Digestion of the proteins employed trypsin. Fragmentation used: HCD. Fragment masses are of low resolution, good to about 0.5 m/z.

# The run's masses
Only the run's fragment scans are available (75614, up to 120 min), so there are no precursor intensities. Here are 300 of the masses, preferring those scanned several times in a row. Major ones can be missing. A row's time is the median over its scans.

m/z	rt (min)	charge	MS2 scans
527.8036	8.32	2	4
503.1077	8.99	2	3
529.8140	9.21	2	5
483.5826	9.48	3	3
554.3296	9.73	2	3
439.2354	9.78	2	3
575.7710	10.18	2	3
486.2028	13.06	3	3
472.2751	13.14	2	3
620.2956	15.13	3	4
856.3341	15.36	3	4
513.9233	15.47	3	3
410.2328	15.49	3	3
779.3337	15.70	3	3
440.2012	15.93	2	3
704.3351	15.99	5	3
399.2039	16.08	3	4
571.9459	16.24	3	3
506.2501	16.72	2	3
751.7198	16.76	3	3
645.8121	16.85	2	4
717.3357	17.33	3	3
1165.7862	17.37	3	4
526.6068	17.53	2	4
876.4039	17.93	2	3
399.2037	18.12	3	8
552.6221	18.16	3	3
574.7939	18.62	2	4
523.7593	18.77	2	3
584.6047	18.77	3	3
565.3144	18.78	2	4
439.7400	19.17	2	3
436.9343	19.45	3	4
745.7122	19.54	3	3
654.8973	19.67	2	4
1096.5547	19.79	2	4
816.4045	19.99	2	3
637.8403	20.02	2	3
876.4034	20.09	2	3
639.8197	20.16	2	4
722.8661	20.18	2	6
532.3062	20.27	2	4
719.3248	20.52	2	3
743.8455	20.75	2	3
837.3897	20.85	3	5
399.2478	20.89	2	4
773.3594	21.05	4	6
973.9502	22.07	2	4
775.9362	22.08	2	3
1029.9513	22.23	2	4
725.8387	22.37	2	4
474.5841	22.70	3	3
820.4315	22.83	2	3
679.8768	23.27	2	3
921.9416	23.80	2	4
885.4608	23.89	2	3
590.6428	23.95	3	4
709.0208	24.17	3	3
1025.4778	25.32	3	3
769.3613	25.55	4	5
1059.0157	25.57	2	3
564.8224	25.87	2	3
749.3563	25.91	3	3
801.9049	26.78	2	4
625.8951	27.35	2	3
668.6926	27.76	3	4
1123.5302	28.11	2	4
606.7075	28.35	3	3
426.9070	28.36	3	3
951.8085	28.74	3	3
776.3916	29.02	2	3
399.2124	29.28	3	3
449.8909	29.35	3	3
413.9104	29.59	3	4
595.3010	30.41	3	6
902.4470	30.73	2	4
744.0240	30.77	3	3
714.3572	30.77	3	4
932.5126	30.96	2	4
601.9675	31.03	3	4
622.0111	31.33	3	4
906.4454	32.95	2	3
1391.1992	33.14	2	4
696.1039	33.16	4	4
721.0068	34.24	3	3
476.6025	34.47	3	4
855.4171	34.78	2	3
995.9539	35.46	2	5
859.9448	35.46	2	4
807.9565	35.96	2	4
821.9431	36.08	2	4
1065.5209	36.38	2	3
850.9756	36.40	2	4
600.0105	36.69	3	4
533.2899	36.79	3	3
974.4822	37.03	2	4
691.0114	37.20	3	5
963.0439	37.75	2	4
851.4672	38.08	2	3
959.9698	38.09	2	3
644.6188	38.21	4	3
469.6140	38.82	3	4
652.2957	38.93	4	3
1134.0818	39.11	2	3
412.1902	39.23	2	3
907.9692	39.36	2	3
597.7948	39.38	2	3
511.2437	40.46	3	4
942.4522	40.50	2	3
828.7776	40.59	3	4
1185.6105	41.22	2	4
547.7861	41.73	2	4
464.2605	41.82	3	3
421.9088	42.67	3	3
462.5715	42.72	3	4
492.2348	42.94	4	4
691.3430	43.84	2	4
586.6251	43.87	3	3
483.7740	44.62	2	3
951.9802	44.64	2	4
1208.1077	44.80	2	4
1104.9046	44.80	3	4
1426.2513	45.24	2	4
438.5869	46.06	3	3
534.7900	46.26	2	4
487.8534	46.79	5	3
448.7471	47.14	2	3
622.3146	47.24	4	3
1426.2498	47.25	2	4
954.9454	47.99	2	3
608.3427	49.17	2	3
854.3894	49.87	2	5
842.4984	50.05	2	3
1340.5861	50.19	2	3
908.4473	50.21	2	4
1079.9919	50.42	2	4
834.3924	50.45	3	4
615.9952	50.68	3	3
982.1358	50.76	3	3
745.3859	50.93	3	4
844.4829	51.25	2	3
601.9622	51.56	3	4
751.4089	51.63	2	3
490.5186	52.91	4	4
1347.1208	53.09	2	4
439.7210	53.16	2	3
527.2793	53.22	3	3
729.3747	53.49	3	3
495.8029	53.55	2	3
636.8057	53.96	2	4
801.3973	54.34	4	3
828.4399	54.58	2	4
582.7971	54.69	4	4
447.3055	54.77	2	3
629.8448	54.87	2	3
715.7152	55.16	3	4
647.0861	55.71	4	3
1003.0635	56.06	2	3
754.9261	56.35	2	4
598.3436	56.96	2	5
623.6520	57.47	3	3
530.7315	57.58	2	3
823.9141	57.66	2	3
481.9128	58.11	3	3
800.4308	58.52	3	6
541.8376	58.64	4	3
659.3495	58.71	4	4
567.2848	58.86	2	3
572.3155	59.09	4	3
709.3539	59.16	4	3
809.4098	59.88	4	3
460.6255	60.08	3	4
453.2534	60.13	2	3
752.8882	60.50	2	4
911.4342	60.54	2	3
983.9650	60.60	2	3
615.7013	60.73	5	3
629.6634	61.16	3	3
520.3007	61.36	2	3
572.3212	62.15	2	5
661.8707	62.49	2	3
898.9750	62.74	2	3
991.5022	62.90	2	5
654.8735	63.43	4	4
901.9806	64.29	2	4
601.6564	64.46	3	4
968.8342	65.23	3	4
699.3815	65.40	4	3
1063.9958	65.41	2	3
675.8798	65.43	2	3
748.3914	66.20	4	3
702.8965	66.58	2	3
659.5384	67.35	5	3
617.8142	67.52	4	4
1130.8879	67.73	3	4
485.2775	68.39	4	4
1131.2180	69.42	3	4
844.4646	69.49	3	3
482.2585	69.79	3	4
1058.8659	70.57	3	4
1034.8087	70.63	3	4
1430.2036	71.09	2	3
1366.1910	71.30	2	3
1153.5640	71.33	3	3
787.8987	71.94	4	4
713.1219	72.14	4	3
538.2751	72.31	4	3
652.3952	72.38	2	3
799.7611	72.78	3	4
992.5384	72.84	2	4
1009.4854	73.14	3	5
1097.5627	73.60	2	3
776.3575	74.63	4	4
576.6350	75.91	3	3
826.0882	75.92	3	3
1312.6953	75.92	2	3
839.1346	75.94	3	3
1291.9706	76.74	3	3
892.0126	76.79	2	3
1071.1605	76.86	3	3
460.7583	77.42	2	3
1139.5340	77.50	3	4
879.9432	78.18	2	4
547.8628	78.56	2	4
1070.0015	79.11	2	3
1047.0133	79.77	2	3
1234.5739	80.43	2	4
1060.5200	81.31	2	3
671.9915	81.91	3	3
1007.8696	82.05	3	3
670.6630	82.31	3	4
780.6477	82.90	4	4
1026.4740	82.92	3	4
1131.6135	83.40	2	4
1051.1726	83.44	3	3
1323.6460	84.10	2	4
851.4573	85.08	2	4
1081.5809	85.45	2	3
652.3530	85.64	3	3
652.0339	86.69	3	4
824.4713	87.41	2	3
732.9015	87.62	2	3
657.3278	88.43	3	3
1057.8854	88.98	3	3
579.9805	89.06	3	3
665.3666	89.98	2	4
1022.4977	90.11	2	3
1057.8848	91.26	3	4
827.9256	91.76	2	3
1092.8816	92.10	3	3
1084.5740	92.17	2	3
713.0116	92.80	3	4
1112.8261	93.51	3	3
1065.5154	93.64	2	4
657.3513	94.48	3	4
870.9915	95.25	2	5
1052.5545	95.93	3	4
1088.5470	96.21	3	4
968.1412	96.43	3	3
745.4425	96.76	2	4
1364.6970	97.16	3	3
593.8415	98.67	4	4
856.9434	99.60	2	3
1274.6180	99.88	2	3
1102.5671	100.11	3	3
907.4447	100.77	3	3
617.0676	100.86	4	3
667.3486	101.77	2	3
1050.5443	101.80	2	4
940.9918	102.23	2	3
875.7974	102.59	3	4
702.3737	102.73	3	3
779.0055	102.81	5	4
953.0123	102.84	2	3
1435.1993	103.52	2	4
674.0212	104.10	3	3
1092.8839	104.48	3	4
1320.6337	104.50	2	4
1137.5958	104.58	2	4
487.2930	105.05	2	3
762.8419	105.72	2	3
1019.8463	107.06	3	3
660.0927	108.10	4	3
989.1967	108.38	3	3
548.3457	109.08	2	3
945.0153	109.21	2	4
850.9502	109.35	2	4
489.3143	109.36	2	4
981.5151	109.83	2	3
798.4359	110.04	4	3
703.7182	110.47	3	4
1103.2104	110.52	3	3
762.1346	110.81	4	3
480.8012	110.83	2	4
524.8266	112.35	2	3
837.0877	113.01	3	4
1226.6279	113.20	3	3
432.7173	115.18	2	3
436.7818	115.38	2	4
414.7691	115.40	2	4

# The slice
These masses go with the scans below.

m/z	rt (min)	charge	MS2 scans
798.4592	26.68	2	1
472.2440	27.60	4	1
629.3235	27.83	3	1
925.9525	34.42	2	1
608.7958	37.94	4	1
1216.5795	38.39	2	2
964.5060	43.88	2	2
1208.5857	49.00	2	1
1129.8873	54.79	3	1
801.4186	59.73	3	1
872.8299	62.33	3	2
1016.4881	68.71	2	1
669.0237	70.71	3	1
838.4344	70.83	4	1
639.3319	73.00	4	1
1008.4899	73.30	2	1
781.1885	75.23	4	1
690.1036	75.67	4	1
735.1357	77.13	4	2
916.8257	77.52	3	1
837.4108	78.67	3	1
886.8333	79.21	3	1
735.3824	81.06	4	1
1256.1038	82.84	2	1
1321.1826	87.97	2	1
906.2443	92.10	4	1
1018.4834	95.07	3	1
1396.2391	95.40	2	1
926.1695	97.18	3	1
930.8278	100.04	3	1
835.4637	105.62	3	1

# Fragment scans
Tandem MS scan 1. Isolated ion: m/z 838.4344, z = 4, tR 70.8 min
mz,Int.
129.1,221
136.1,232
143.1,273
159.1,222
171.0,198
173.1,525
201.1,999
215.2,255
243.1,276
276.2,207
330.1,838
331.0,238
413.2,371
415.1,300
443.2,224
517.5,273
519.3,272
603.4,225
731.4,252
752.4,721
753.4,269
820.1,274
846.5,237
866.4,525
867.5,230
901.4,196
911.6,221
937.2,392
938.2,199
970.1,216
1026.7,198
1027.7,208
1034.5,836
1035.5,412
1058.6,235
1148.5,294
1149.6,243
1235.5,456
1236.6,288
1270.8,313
Call: AEEIVASNPEK(+42.05)YLLLQQFSNPANPEIHEK
Certainty: 75%
Lower-ranked matches: anything else [25%]
Peak assignments: 129.1: y(1)-18, 136.1: immonium Y, 173.1: a(2), 201.1: b(2), 276.2: y(2), 330.1: b(3), 413.2: y(3), 443.2: b(4), 752.4: y(6), 753.4: y(6) 13C, 820.1: y(14)(2+), 846.5: y(21)(3+), 866.4: y(7), 867.5: y(7) 13C, 937.2: y(24)(3+), 970.1: y(25)(3+), 1034.5: y(9), 1035.5: y(9) 13C, 1058.6: b(18)(2+), 1148.5: y(10), 1149.6: y(10) 13C, 1235.5: y(11), 1236.6: y(11) 13C

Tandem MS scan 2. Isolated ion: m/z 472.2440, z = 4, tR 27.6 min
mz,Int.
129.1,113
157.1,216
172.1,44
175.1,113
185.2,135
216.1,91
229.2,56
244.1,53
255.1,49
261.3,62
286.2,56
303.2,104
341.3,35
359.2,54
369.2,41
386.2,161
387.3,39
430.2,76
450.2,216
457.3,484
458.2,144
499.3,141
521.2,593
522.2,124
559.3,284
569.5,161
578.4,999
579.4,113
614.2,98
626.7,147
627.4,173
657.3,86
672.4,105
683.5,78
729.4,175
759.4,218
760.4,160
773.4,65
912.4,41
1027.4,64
Call: KDQGIDLRNDPLAM(+15.99)QR
Certainty: 99%
Peak assignments: 157.1: y(1)-18, 175.1: y(1), 216.1: a(2), 244.1: b(2), 261.3: y(4)(2+), 286.2: y(2)-17, 303.2: y(2), 386.2: b(10)(3+) or b(7)(2+), 450.2: y(3), 521.2: y(4), 522.2: y(4) 13C, 559.3: y(9)(2+), 569.5: b(10)-18(2+), 578.4: b(10)(2+), 626.7: b(11)(2+), 657.3: b(6), 683.5: b(12)(2+), 729.4: y(12)(2+)

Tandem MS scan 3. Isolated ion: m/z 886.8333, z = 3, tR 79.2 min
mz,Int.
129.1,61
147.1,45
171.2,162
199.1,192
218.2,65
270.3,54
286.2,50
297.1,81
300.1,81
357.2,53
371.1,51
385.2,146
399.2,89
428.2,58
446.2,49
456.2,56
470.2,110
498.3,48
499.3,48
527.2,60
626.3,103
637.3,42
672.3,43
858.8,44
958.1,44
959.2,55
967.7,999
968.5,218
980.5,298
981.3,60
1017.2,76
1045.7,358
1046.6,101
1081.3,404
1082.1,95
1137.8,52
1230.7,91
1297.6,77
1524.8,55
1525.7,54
Call: VVADIAGVPAQINIAEVRK(+42.01)PELDAK
Certainty: 85%
Lower-ranked matches: anything else [15%]
Peak assignments: 129.1: y(1)-18, 147.1: y(1), 171.2: a(2), 199.1: b(2), 218.2: y(2), 270.3: b(3), 357.2: a(4), 385.2: b(4), 428.2: y(4)-18, 446.2: y(4), 498.3: b(5), 626.3: b(7), 967.7: y(17)(2+), 980.5: y(8)-18, 1017.2: y(18)(2+), 1045.7: y(19)(2+), 1081.3: y(20)(2+), 1137.8: y(21)(2+), 1230.7: y(23)(2+), 1297.6: y(11), 1524.8: y(13), 1525.7: y(13) 13C

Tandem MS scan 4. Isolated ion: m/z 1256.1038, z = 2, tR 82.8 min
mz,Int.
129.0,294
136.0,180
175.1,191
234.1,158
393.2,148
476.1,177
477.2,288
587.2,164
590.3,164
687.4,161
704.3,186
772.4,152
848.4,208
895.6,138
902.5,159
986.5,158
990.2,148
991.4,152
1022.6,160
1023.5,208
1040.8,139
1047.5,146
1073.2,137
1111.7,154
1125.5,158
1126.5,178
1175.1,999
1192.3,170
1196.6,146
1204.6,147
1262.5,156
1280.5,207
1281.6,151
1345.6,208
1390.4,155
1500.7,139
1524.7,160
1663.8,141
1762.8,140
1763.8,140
Call: FSSQGEIVAALQEQGFDNINQ(+0.98)SK
Certainty: 50%
Lower-ranked matches: FSSQGEIVAALQEQGFDNIN(+0.98)QSK [30%]; FSSQGEIVAALQEQGFDN(+0.98)INQSK [5%]; anything else [15%]
Same sequence; the site is what is uncertain.
Peak assignments, taking the likeliest candidate: 129.0: y(1)-18, 234.1: y(2), 477.2: y(4), 590.3: y(5), 704.3: y(6), 848.4: b(8), 902.5: b(9)-17, 1022.6: y(19)-18(2+), 1023.5: y(9), 1262.5: y(11)-18, 1280.5: y(11), 1281.6: y(11) 13C, 1663.8: y(15), 1762.8: y(16), 1763.8: y(16) 13C

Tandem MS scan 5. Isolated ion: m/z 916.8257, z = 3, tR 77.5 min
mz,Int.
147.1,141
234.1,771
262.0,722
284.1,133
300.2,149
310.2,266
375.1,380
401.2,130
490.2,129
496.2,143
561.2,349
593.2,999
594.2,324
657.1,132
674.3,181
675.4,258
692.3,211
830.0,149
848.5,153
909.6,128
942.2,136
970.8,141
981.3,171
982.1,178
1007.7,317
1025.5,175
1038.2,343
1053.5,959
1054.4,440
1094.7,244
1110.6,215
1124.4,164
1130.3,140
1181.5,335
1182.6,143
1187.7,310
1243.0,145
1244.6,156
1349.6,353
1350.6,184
Call: NFIDAIIKEKINPAGAPTYVPGEYK
Certainty: 99%
Peak assignments: 147.1: y(1), 234.1: a(2), 262.0: b(2), 310.2: y(2), 375.1: b(3), 490.2: b(4), 496.2: y(4), 561.2: b(5), 593.2: y(5), 594.2: y(5) 13C, 674.3: b(6), 675.4: y(13)(2+), 692.3: y(6), 830.0: y(23)(3+), 848.5: b(16)(2+), 981.3: y(18)(2+), 1038.2: y(19)(2+), 1053.5: y(9), 1054.4: y(9) 13C, 1094.7: y(20)(2+), 1124.4: y(10), 1130.3: y(21)(2+), 1181.5: y(11), 1182.6: y(11) 13C, 1187.7: y(22)(2+), 1244.6: y(23)(2+), 1349.6: y(13), 1350.6: y(13) 13C

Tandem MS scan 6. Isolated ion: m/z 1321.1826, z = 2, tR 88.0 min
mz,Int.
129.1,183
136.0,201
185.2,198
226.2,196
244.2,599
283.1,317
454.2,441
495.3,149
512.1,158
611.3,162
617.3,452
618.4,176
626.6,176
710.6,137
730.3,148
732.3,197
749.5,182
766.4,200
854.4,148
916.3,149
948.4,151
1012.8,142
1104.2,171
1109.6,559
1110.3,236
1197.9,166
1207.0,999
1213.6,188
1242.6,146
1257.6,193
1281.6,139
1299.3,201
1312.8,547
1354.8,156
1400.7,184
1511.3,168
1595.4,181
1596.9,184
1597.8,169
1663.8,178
Call: KTPGGAPSTSEEVLEELALDYPLPK
Certainty: 90%
Peak assignments: 129.1: y(1)-18, 136.0: immonium Y, 226.2: y(2)-18, 244.2: y(2), 454.2: y(4), 495.3: b(6)-17, 512.1: b(6), 617.3: y(5), 618.4: y(5) 13C, 732.3: y(6), 916.3: y(8), 1207.0: y(23)(2+), 1213.6: a(13), 1257.6: y(24)(2+), 1354.8: b(14), 1400.7: y(12)

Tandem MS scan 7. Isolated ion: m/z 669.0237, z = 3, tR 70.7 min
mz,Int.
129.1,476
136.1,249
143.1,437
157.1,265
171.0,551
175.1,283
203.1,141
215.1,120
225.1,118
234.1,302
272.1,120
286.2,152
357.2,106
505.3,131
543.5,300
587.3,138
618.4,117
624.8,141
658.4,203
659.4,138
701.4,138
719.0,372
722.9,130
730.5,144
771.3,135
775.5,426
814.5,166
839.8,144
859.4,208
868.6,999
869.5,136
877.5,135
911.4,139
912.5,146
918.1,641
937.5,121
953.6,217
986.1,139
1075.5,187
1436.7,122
Call: VAVGELTDEDVKMITGLSK
Certainty: 99%
Peak assignments: 129.1: y(1)-18, 143.1: a(2), 171.0: b(2), 234.1: y(2), 505.3: y(5), 618.4: y(6), 719.0: y(13)(2+), 775.5: y(14)(2+), 839.8: y(15)(2+), 859.4: y(8)-18 or y(16)-18(2+), 868.6: y(16)(2+), 877.5: y(8), 918.1: y(17)(2+), 953.6: y(18)(2+), 1436.7: y(13)

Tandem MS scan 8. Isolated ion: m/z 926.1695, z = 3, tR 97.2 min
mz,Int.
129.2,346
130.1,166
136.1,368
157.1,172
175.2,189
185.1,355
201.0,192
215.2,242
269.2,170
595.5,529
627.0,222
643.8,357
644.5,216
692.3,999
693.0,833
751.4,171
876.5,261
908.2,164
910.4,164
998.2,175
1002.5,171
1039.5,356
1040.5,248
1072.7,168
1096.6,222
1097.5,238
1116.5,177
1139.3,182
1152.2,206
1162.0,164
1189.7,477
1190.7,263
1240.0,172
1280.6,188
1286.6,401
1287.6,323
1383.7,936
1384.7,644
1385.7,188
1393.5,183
Call: LALTEQGYYLQLPPPPEDLLKQHL
Certainty: 99%
Peak assignments: 136.1: immonium Y, 157.1: a(2), 185.1: b(2), 269.2: y(2), 595.5: y(10)(2+), 643.8: y(11)(2+), 692.3: y(12)(2+), 751.4: y(6), 876.5: b(8) or b(23)-18(3+), 1039.5: b(9), 1040.5: b(9) 13C, 1189.7: y(10), 1240.0: y(21)(2+), 1280.6: b(11), 1286.6: y(11), 1287.6: y(11) 13C, 1383.7: y(12), 1384.7: y(12) 13C

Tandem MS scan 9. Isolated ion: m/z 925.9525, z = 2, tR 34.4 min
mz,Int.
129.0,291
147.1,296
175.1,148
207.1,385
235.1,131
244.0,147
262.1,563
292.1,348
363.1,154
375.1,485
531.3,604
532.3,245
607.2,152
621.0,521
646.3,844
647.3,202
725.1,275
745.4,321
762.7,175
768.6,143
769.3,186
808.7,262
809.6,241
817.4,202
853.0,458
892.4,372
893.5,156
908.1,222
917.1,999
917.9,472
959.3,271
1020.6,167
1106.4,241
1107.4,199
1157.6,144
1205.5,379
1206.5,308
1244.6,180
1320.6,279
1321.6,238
Call: SFGAEDSHKFVN(+0.98)GVLDK
Certainty: 98%
Peak assignments: 129.0: y(1)-18, 147.1: y(1), 207.1: a(2), 235.1: b(2), 244.0: y(2)-18, 262.1: y(2), 292.1: b(3), 363.1: b(4), 375.1: y(3), 531.3: y(5), 532.3: y(5) 13C, 607.2: b(6), 646.3: y(6), 647.3: y(6) 13C, 745.4: y(7), 853.0: b(16)(2+), 892.4: y(8), 893.5: y(8) 13C, 917.1: precursor-18(2+), 917.9: precursor-17(2+), 959.3: b(9), 1020.6: y(9), 1106.4: b(10), 1107.4: b(10) 13C, 1157.6: y(10), 1205.5: b(11), 1206.5: b(11) 13C, 1244.6: y(11), 1320.6: b(12), 1321.6: b(12) 13C

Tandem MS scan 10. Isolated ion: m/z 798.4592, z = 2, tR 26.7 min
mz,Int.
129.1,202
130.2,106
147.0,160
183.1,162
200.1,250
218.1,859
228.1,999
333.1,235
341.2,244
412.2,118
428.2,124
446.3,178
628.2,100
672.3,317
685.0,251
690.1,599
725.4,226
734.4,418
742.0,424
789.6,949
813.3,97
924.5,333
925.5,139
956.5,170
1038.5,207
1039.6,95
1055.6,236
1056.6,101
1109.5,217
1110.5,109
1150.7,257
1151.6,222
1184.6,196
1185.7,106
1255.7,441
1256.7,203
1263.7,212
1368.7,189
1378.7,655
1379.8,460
Against scan 3, this peptide measures about 1062.57 Da lighter. Shared peaks include that scan's y(1), y(2) and y(4).
Call: INIAEVRKPELDAK
Certainty: 99%
Peak assignments: 129.1: y(1)-18, 147.0: y(1), 200.1: a(2) or y(2)-18, 218.1: y(2), 228.1: b(2), 333.1: y(3), 341.2: b(3), 412.2: b(4), 428.2: y(4)-18, 446.3: y(4), 628.2: y(11)(2+), 672.3: y(6), 685.0: y(12)(2+), 690.1: b(12)(2+), 725.4: b(13)(2+), 742.0: y(13)(2+), 789.6: precursor-18(2+), 924.5: b(8), 925.5: b(8) 13C, 956.5: y(8), 1038.5: y(9)-17, 1039.6: y(9)-17 13C, 1055.6: y(9), 1056.6: y(9) 13C, 1150.7: b(10), 1151.6: b(10) 13C, 1184.6: y(10), 1185.7: y(10) 13C, 1255.7: y(11), 1256.7: y(11) 13C, 1263.7: b(11), 1368.7: y(12), 1378.7: b(12), 1379.8: b(12) 13C

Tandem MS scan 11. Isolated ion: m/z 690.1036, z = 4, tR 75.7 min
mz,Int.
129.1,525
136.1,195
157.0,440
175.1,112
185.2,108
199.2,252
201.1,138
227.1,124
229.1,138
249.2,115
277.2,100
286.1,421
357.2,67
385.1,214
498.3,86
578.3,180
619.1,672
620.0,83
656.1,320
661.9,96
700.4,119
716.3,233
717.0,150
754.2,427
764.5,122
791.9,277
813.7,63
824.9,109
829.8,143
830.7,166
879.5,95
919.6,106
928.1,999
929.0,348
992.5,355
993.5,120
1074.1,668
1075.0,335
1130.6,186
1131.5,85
Call: GVEVIIYEPVMKEDSFFNSRLER
Certainty: 99%
Peak assignments: 129.1: a(2), 136.1: immonium Y, 157.0: b(2), 175.1: y(1), 286.1: b(3), 357.2: a(4), 385.1: b(4), 498.3: b(5), 578.3: y(9)(2+), 619.1: y(15)(3+), 700.4: y(11)(2+), 716.3: y(17)(3+), 754.2: y(18)(3+), 764.5: y(12)(2+), 791.9: y(19)(3+), 824.9: y(20)(3+), 829.8: y(13)(2+), 879.5: y(14)(2+), 928.1: y(15)(2+), 992.5: y(16)(2+) or b(17)(2+), 1074.1: y(17)(2+), 1130.6: y(18)(2+)

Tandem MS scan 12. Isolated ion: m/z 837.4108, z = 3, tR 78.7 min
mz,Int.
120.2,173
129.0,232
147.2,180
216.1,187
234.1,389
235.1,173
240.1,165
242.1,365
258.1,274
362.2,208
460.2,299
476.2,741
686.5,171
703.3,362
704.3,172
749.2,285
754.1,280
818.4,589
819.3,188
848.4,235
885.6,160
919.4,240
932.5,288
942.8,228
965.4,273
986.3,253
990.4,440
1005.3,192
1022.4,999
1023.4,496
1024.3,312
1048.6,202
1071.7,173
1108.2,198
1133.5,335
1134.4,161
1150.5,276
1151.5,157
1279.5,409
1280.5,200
Call: FSSQGEIVAALQEQGFDNINQSK
Certainty: 99%
Peak assignments: 129.0: y(1)-18, 147.2: y(1), 216.1: y(2)-18, 234.1: y(2), 362.2: y(3), 460.2: b(9)(2+), 476.2: y(4), 703.3: y(6), 749.2: b(7), 818.4: y(7), 819.3: y(7) 13C, 848.4: b(8), 919.4: b(9), 965.4: y(8), 990.4: b(10), 1005.3: y(9)-17, 1022.4: y(9), 1023.4: y(9) 13C, 1133.5: y(10)-17, 1134.4: y(10)-17 13C, 1150.5: y(10), 1151.5: y(10) 13C, 1279.5: y(11), 1280.5: y(11) 13C

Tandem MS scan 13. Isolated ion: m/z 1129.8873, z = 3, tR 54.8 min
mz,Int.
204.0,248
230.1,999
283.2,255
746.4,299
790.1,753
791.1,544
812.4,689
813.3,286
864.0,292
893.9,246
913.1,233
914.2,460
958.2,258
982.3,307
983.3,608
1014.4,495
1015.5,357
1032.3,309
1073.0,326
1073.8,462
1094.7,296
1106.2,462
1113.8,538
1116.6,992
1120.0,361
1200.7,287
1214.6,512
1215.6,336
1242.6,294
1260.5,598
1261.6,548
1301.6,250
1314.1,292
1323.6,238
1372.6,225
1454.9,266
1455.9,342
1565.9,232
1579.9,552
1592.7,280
Call: NYFLAHPMQSAPQGATAQTASTVTTPDRTLPN via the M+1 peak
Certainty: 80%
Lower-ranked matches: NYFLAHPMQSAPQ(+0.98)GATAQTASTVTTPDRTLPN [5%]; anything else [15%]
Deamidation and a 13C precursor both add about 1 Da.
Peak assignments, taking the likeliest candidate: 230.1: y(2), 746.4: b(6), 812.4: y(7), 813.3: y(7) 13C, 893.9: b(17)(2+), 1014.4: y(9), 1214.6: y(11), 1215.6: y(11) 13C, 1242.6: b(11)-18, 1260.5: b(11), 1261.6: b(11) 13C, 1301.6: y(12), 1372.6: y(13)

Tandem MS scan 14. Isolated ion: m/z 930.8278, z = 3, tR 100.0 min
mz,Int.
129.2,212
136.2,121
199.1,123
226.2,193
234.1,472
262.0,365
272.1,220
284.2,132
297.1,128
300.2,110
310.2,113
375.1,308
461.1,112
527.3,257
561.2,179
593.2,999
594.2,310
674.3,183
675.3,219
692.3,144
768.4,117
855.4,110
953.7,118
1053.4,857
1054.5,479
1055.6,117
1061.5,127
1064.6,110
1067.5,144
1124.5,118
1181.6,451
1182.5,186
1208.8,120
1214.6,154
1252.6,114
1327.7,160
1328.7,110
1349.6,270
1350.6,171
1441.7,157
Relative to scan 5, this peptide measures about 42.01 Da heavier. The peaks in common include that scan's y(2), y(5), y(6), y(9), y(10), y(11), y(13) and y(13)(2+). Shifted by that mass, divided by the ion's charge: scan 5's y(22)(2+) to 1208.8.
Call: NFIDAIIKEK(+42.01)INPAGAPTYVPGEYK
Certainty: 75%
Lower-ranked matches: NFIDAIIK(+42.01)EKINPAGAPTYVPGEYK [15%]
Same sequence; the site is what is uncertain.
Peak assignments, taking the likeliest candidate: 136.2: immonium Y, 234.1: a(2), 262.0: b(2), 297.1: y(5)(2+), 310.2: y(2), 375.1: b(3), 527.3: y(9)(2+), 561.2: b(5), 593.2: y(5), 594.2: y(5) 13C, 674.3: b(6), 675.3: y(13)(2+), 692.3: y(6), 855.4: y(7), 1053.4: y(9), 1054.5: y(9) 13C, 1124.5: y(10), 1181.6: y(11), 1182.5: y(11) 13C, 1208.8: y(22)(2+), 1214.6: b(10), 1252.6: y(12), 1327.7: b(11), 1328.7: b(11) 13C, 1349.6: y(13), 1350.6: y(13) 13C, 1441.7: b(12)

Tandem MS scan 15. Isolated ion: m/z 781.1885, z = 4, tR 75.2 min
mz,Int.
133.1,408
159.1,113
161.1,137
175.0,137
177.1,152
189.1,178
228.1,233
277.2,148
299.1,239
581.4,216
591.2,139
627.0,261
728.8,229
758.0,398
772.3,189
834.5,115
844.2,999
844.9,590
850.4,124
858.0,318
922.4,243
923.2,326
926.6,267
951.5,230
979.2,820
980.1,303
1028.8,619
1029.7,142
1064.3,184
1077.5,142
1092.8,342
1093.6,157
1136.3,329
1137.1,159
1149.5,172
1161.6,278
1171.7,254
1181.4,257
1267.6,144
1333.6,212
Call: unidentified

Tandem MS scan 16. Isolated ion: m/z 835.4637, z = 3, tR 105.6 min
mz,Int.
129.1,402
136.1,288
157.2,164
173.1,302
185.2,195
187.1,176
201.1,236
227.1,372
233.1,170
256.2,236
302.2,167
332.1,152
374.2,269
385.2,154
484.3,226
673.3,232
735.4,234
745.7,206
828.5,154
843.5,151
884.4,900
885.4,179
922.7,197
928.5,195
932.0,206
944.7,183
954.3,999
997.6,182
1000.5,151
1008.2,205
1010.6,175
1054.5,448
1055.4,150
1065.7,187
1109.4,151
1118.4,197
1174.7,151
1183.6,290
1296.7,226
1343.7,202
Call: VGVLDIPGFYVGLTDDVKVQLQK via the M+1 peak
Certainty: 60%
Lower-ranked matches: VGVLDIPGFYVGLTDDVKVQLQ(+0.98)K [15%]; VGVLDIPGFYVGLTDDVKVQ(+0.98)LQK [10%]
Peak assignments, taking the likeliest candidate: 129.1: a(2) or y(1)-18, 136.1: immonium Y, 157.2: b(2), 185.2: b(4)(2+), 256.2: b(3), 484.3: b(5), 954.3: y(17)(2+), 1010.6: y(18)(2+), 1054.5: y(9)-18, 1055.4: y(9)-18 13C, 1343.7: y(12)

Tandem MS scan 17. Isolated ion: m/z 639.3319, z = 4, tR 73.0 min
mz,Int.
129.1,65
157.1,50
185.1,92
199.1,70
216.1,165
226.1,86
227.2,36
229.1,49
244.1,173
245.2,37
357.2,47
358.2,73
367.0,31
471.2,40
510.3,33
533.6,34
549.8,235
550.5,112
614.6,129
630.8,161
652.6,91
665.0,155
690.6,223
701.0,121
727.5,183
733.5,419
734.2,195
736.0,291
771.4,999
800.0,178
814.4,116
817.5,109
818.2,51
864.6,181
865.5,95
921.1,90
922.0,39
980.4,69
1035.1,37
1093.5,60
Call: NELEDLLEKAATEPAHRPAFFR
Certainty: 99%
Peak assignments: 157.1: y(1)-18, 216.1: a(2), 226.1: b(2)-18, 244.1: b(2), 357.2: b(3), 549.8: y(9)(2+), 665.0: y(11)(2+), 733.5: y(19)(3+), 736.0: y(13)(2+), 771.4: y(20)(3+), 800.0: y(14)(2+), 814.4: y(21)(3+), 864.6: y(15)(2+), 921.1: y(16)(2+)

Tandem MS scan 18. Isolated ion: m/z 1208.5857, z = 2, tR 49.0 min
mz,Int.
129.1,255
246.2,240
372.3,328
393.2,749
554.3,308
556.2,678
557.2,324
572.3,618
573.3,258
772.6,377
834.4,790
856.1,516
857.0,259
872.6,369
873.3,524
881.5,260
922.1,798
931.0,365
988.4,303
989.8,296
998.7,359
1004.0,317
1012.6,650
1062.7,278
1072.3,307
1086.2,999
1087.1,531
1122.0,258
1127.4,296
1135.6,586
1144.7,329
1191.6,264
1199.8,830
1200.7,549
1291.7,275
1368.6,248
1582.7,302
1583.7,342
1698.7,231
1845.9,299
Call: KGSVTVFDSQGNAHDMSVYFVK
Certainty: 99%
Peak assignments: 129.1: y(1)-18, 246.2: y(2), 372.3: b(4), 393.2: y(3), 556.2: y(4), 557.2: y(4) 13C, 572.3: b(6), 573.3: b(6) 13C, 772.6: b(15)(2+), 834.4: b(8), 873.3: y(7), 881.5: b(17)(2+), 931.0: b(18)(2+), 988.4: y(8), 1012.6: b(19)(2+), 1072.3: y(19)(2+), 1086.2: b(20)(2+), 1135.6: b(21)(2+) or y(21)-18(2+), 1144.7: y(21)(2+), 1199.8: precursor-18(2+), 1291.7: b(13), 1582.7: y(14), 1583.7: y(14) 13C

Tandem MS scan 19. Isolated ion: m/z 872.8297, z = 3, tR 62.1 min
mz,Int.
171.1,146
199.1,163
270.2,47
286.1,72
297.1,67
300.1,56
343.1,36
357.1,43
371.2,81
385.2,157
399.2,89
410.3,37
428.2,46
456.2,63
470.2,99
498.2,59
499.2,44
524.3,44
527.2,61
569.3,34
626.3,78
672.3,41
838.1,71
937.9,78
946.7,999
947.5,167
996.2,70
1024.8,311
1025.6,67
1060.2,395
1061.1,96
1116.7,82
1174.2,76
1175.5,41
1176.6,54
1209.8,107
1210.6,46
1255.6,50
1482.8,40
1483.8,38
Compared with scan 3, the neutral mass is about 42.01 Da lighter. Shared peaks include scan 3's b(2), b(3), b(4), b(5) and b(7). Moved by the same mass, divided by the ion's charge: that scan's y(11) to 1255.6, y(13) to 1482.8, y(17)(2+) to 946.7, y(18)(2+) to 996.2, y(19)(2+) to 1024.8.
Call: VVADIAGVPAQINIAEVRKPELDAK
Certainty: 90%
Peak assignments: 171.1: a(2), 199.1: b(2), 270.2: b(3), 357.1: a(4), 385.2: b(4), 428.2: y(4)-18, 470.2: a(5), 498.2: b(5), 569.3: b(6), 626.3: b(7), 672.3: y(6), 946.7: y(17)(2+), 996.2: y(18)(2+), 1024.8: y(19)(2+), 1060.2: y(20)(2+), 1116.7: y(21)(2+), 1174.2: y(22)(2+), 1209.8: y(23)(2+), 1255.6: y(11), 1482.8: y(13), 1483.8: y(13) 13C

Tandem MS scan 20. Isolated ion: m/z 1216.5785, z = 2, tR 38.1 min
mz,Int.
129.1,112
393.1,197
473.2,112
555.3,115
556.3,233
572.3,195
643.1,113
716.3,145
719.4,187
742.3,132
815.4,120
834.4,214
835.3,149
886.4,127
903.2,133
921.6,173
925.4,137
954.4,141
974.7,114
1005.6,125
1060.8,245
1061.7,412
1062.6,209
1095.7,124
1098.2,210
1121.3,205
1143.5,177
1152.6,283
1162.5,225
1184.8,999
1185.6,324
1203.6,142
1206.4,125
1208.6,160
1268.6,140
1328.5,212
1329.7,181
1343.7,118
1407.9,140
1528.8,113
Against scan 18, the neutral mass is about 15.99 Da heavier. Recurring here: that scan's b(6), b(8), y(3) and y(4). Moved by the same mass, divided by the ion's charge: that scan's y(21)(2+) to 1152.6.
Call: KGSVTVFDSQGNAHDM(+15.99)SVYFVK
Certainty: 90%
Peak assignments: 129.1: y(1)-18, 393.1: y(3), 473.2: b(5), 555.3: b(6)-17, 556.3: y(4), 572.3: b(6), 719.4: b(7), 742.3: y(6), 834.4: b(8), 835.3: b(8) 13C, 1143.5: b(21)(2+) or y(21)-18(2+), 1152.6: y(21)(2+), 1203.6: b(12)-17

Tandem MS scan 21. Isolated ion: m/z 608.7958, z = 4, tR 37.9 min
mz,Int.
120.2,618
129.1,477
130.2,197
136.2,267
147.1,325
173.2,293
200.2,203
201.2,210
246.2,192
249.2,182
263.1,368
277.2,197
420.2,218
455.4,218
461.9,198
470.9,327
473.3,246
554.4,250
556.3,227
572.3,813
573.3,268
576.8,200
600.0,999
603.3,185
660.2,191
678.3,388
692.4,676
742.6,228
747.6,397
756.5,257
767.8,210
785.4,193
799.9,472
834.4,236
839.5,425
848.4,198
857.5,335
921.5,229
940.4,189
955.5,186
The same neutral mass as scan 20, at another charge and at about the same time. Recurring here: scan 20's b(5), b(6), b(8), y(4) and y(6).
Call: KGSVTVFDSQGNAHDM(+15.99)SVYFVK
Certainty: 90%
Peak assignments: 120.2: immonium F, 129.1: y(1)-18, 136.2: immonium Y, 147.1: y(1), 246.2: y(2), 455.4: b(5)-18, 473.3: b(5), 556.3: y(4), 572.3: b(6), 573.3: b(6) 13C, 692.4: y(12)(2+), 742.6: y(6), 756.5: y(13)(2+), 799.9: y(14)(2+), 834.4: b(8), 848.4: y(15)-18(2+), 857.5: y(15)(2+), 921.5: b(9)

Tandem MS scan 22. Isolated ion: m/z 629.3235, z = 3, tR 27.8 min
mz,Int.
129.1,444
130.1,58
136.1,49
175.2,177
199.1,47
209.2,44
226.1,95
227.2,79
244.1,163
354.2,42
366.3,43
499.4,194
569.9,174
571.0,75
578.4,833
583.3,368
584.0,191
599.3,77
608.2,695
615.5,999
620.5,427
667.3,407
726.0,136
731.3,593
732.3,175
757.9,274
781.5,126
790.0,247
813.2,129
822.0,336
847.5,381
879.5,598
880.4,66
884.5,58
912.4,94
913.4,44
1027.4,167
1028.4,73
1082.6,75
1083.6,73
The same neutral mass as scan 2, at another charge and at about the same time. Shared peaks include that scan's b(2), b(10)(2+) and y(1).
Call: KDQGIDLRNDPLAM(+15.99)QR
Certainty: 90%
Peak assignments: 175.2: y(1), 226.1: b(2)-18 or y(3)(2+), 244.1: b(2), 354.2: b(3)-18, 366.3: y(6)(2+), 578.4: b(10)(2+), 615.5: y(10)(2+), 731.3: y(6), 732.3: y(6) 13C, 757.9: y(13)(2+), 813.2: y(14)-18(2+) or y(14)-17(2+), 822.0: y(14)(2+), 847.5: b(15)-18(2+), 879.5: y(15)(2+)

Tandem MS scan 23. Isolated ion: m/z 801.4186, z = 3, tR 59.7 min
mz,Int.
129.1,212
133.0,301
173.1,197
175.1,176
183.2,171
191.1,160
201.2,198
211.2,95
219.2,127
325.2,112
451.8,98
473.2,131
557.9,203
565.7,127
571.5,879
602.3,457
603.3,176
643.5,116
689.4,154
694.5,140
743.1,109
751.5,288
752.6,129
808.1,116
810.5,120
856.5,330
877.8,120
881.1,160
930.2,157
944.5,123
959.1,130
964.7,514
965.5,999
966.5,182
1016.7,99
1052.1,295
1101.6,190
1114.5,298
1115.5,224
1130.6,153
Call: GQQRFAPLNSWPDNVSLDKAR via the M+3 peak
Certainty: 98%
Peak assignments: 175.1: y(1), 451.8: y(8)(2+), 557.9: y(10)(2+), 571.5: y(15)(3+), 602.3: y(5), 603.3: y(5) 13C, 643.5: b(11)(2+), 689.4: y(6), 694.5: y(12)(2+), 751.5: y(13)(2+), 808.1: y(14)(2+), 856.5: y(15)(2+), 965.5: y(17)(2+), 1114.5: y(10), 1115.5: y(10) 13C

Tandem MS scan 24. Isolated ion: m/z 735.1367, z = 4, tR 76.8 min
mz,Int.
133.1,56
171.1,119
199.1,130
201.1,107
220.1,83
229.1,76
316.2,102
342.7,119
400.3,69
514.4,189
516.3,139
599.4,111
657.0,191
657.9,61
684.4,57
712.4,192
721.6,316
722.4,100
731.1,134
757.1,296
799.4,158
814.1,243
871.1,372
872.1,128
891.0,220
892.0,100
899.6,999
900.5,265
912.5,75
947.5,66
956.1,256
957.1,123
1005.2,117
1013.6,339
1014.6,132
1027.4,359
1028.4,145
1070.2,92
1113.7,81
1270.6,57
Call: VNRDNISLDLGNNAEAVILREDMLPR
Certainty: 99%
Peak assignments: 316.2: y(5)(2+), 400.3: b(7)(2+), 514.4: b(9)(2+), 516.3: y(4), 599.4: b(5) or b(11)(2+), 684.4: a(6), 712.4: b(6), 721.6: y(12)(2+), 757.1: y(13)(2+), 799.4: b(7), 814.1: y(14)(2+), 871.1: y(15)(2+), 899.6: y(16)(2+), 912.5: b(8), 956.1: y(17)(2+), 1013.6: y(18)(2+), 1027.4: b(9), 1028.4: b(9) 13C, 1070.2: y(19)(2+), 1113.7: y(20)(2+)

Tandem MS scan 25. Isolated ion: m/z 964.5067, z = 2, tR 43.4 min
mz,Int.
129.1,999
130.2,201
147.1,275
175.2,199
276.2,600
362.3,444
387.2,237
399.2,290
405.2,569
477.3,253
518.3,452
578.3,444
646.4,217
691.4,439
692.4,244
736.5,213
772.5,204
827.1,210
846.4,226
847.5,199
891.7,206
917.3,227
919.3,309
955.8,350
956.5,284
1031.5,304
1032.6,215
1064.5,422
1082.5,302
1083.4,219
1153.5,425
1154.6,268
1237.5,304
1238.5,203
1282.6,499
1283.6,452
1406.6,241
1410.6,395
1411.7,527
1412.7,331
Call: FKEIKEAYEVLTDSQK
Certainty: 99%
Peak assignments: 129.1: y(1)-18, 147.1: y(1), 276.2: b(2), 362.3: y(3), 387.2: b(3)-18, 405.2: b(3), 477.3: y(4), 518.3: b(4), 578.3: y(5), 646.4: b(5), 691.4: y(6), 692.4: y(6) 13C, 772.5: y(7)-18, 827.1: y(14)(2+), 846.4: b(7), 919.3: y(8), 955.8: precursor-18(2+), 1082.5: y(9), 1083.4: y(9) 13C, 1153.5: y(10), 1154.6: y(10) 13C, 1237.5: b(10), 1238.5: b(10) 13C, 1282.6: y(11), 1283.6: y(11) 13C, 1410.6: y(12)

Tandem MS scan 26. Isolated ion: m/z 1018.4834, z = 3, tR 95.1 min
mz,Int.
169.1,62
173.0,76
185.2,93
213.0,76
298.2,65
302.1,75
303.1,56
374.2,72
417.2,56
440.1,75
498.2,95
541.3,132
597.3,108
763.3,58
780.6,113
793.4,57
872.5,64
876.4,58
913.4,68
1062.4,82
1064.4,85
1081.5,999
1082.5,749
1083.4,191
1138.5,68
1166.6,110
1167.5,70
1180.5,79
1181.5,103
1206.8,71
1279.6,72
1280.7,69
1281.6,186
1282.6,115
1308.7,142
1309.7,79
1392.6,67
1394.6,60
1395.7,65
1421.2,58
Call: IVDDMFETMYAEEGIGLAATQVDIHQR via the M+1 peak
Certainty: 30%
Lower-ranked matches: anything else [70%]
Peak assignments: 185.2: a(2), 213.0: b(2), 440.1: y(3), 1064.4: b(9)-18, 1138.5: y(10), 1166.6: y(21)(2+), 1308.7: y(12), 1309.7: y(12) 13C

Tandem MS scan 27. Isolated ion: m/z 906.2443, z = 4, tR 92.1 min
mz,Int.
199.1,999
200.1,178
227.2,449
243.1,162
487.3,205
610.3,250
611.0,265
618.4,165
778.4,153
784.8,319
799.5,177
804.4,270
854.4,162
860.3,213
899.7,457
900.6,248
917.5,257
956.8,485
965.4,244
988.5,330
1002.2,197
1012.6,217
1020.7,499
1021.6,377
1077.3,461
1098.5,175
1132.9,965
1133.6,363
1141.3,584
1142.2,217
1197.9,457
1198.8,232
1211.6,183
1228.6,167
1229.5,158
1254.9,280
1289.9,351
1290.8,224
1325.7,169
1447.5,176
Call: LIGSDDQSDIALLQIQNPSK(+42.05)LTQIAIADSDKLR
Certainty: 35%
Lower-ranked matches: anything else [65%]
Peak assignments: 199.1: a(2), 227.2: b(2), 618.4: y(5), 804.4: y(7), 854.4: y(23)-18(3+), 860.3: y(23)(3+), 899.7: y(16)(2+), 917.5: y(8), 956.8: y(17)(2+), 965.4: y(26)(3+), 988.5: y(9), 1020.7: y(18)(2+), 1077.3: y(19)(2+), 1098.5: b(11)-17, 1132.9: y(31)(3+), 1141.3: y(20)(2+), 1197.9: y(21)(2+), 1211.6: b(12)-17 or y(11)-18, 1228.6: b(12), 1289.9: y(23)(2+), 1447.5: y(26)(2+)

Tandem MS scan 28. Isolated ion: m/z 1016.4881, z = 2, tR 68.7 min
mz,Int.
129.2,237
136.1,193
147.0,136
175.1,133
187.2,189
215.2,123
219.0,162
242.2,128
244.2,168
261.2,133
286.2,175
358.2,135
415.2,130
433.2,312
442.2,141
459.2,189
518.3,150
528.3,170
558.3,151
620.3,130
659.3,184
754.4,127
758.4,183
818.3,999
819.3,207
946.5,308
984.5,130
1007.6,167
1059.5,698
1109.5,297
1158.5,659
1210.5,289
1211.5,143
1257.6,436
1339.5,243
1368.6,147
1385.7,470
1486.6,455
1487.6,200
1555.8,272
Call: TLAM(+15.99)IFETYQPGTTTGER
Certainty: 99%
Peak assignments: 136.1: immonium Y, 175.1: y(1), 187.2: a(2), 215.2: b(2), 286.2: b(3), 415.2: b(4)-18, 433.2: b(4), 518.3: a(5), 528.3: b(5)-18, 818.3: y(8), 819.3: y(8) 13C, 946.5: y(9), 1007.6: precursor-18(2+), 1109.5: y(10), 1210.5: y(11), 1211.5: y(11) 13C, 1339.5: y(12), 1368.6: b(12), 1486.6: y(13), 1487.6: y(13) 13C

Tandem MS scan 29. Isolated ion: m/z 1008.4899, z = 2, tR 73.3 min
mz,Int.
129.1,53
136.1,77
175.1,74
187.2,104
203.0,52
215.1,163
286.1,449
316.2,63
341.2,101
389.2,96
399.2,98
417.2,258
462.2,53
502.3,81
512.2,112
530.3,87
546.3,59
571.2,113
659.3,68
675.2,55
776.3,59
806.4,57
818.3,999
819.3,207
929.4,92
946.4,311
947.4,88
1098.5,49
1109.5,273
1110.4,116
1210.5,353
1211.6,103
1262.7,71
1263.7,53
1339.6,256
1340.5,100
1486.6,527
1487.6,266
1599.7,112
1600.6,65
Relative to scan 28, the neutral mass is about 16.00 Da lighter. Recurring here: scan 28's b(3), y(1), y(8), y(9), y(10), y(11), y(12) and y(13). Shifted by that mass: scan 28's b(4) to 417.2.
Call: TLAMIFETYQPGTTTGER
Certainty: 99%
Peak assignments: 136.1: immonium Y, 175.1: y(1), 187.2: a(2), 215.1: b(2), 286.1: b(3), 389.2: a(4), 399.2: b(4)-18, 417.2: b(4), 462.2: y(4), 502.3: a(5), 512.2: b(5)-18, 530.3: b(5), 659.3: b(6)-18, 806.4: b(7), 818.3: y(8), 819.3: y(8) 13C, 929.4: y(9)-17, 946.4: y(9), 947.4: y(9) 13C, 1109.5: y(10), 1110.4: y(10) 13C, 1210.5: y(11), 1211.6: y(11) 13C, 1339.6: y(12), 1340.5: y(12) 13C, 1486.6: y(13), 1487.6: y(13) 13C, 1599.7: y(14), 1600.6: y(14) 13C

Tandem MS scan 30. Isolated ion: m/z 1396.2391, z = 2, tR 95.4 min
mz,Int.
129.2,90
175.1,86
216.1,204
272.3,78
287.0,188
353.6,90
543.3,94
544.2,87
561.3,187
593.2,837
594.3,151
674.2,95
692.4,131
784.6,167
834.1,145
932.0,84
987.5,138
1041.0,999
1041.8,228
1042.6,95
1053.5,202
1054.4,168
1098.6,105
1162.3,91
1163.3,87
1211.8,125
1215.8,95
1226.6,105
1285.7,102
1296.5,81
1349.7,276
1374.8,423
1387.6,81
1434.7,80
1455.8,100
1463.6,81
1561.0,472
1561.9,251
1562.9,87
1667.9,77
Call: NFIDAIIKEK(+43.01)INPAGAPTYVPGEYK
Certainty: 30%
Lower-ranked matches: NFIDAIIK(+43.01)EKINPAGAPTYVPGEYK [10%]; anything else [60%]
Same sequence; the site is what is uncertain.
Peak assignments, taking the likeliest candidate: 129.2: y(1)-18, 543.3: b(5)-18, 561.3: b(5), 593.2: y(5), 594.3: y(5) 13C, 674.2: b(6), 692.4: y(6), 1053.5: y(9), 1054.4: y(9) 13C, 1215.8: b(10), 1349.7: y(13), 1387.6: precursor-18(2+), 1463.6: y(14), 1667.9: b(15)

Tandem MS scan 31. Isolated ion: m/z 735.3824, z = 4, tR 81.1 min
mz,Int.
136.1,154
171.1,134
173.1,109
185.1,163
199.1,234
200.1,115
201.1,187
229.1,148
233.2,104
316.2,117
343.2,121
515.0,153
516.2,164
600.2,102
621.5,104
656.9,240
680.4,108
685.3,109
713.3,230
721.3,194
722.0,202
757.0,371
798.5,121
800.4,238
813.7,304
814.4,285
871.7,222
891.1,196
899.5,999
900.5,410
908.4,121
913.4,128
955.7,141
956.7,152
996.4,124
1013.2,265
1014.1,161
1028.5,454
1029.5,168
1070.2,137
Compared with scan 24, the neutral mass is about 0.98 Da heavier. Shared peaks include that scan's y(4), y(5)(2+), y(13)(2+), y(16)(2+) and y(19)(2+).
Call: VNRDN(+0.98)ISLDLGNNAEAVILREDMLPR
Certainty: 55%
Lower-ranked matches: VN(+0.98)RDNISLDLGNNAEAVILREDMLPR [45%]
Same sequence; the site is what is uncertain.
Peak assignments, taking the likeliest candidate: 316.2: y(5)(2+), 515.0: b(9)(2+), 516.2: y(4), 600.2: b(5), 621.5: y(10)(2+), 656.9: b(12)(2+) or y(11)(2+), 685.3: a(6), 713.3: b(6), 757.0: y(13)(2+), 800.4: b(7), 813.7: b(15)(2+) or y(14)(2+), 899.5: y(16)(2+), 913.4: b(8), 955.7: b(18)(2+), 1028.5: b(9), 1029.5: y(8), 1070.2: y(19)(2+)

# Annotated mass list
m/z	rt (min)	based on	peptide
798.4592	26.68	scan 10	INIAEVRKPELDAK
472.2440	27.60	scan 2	KDQGIDLRNDPLAM(+15.99)QR
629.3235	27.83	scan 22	KDQGIDLRNDPLAM(+15.99)QR
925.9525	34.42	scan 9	SFGAEDSHKFVN(+0.98)GVLDK
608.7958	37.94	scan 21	KGSVTVFDSQGNAHDM(+15.99)SVYFVK
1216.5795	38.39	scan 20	KGSVTVFDSQGNAHDM(+15.99)SVYFVK
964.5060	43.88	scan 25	FKEIKEAYEVLTDSQK
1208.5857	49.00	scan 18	KGSVTVFDSQGNAHDMSVYFVK
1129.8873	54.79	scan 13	NYFLAHPMQSAPQGATAQTASTVTTPDRTLPN via the M+1 peak (uncertain)
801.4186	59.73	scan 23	GQQRFAPLNSWPDNVSLDKAR via the M+3 peak
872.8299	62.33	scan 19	VVADIAGVPAQINIAEVRKPELDAK
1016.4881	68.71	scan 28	TLAM(+15.99)IFETYQPGTTTGER
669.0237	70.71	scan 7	VAVGELTDEDVKMITGLSK
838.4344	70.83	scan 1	AEEIVASNPEK(+42.05)YLLLQQFSNPANPEIHEK (uncertain)
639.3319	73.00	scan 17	NELEDLLEKAATEPAHRPAFFR
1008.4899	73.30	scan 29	TLAMIFETYQPGTTTGER
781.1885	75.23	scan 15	no label
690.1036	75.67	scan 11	GVEVIIYEPVMKEDSFFNSRLER
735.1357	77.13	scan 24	VNRDNISLDLGNNAEAVILREDMLPR
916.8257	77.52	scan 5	NFIDAIIKEKINPAGAPTYVPGEYK
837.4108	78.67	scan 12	FSSQGEIVAALQEQGFDNINQSK
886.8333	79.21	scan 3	VVADIAGVPAQINIAEVRK(+42.01)PELDAK
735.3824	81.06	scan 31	VNRDN(+0.98)ISLDLGNNAEAVILREDMLPR (site uncertain)
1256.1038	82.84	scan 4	FSSQGEIVAALQEQGFDNINQ(+0.98)SK (site uncertain)
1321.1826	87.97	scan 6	KTPGGAPSTSEEVLEELALDYPLPK
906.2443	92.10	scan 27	LIGSDDQSDIALLQIQNPSK(+42.05)LTQIAIADSDKLR (only a guess)
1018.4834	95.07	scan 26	IVDDMFETMYAEEGIGLAATQVDIHQR via the M+1 peak (only a guess)
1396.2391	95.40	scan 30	NFIDAIIKEK(+43.01)INPAGAPTYVPGEYK (only a guess)
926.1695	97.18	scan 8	LALTEQGYYLQLPPPPEDLLKQHL
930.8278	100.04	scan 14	NFIDAIIKEK(+42.01)INPAGAPTYVPGEYK (site uncertain)
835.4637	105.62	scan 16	VGVLDIPGFYVGLTDDVKVQLQK via the M+1 peak (modification uncertain)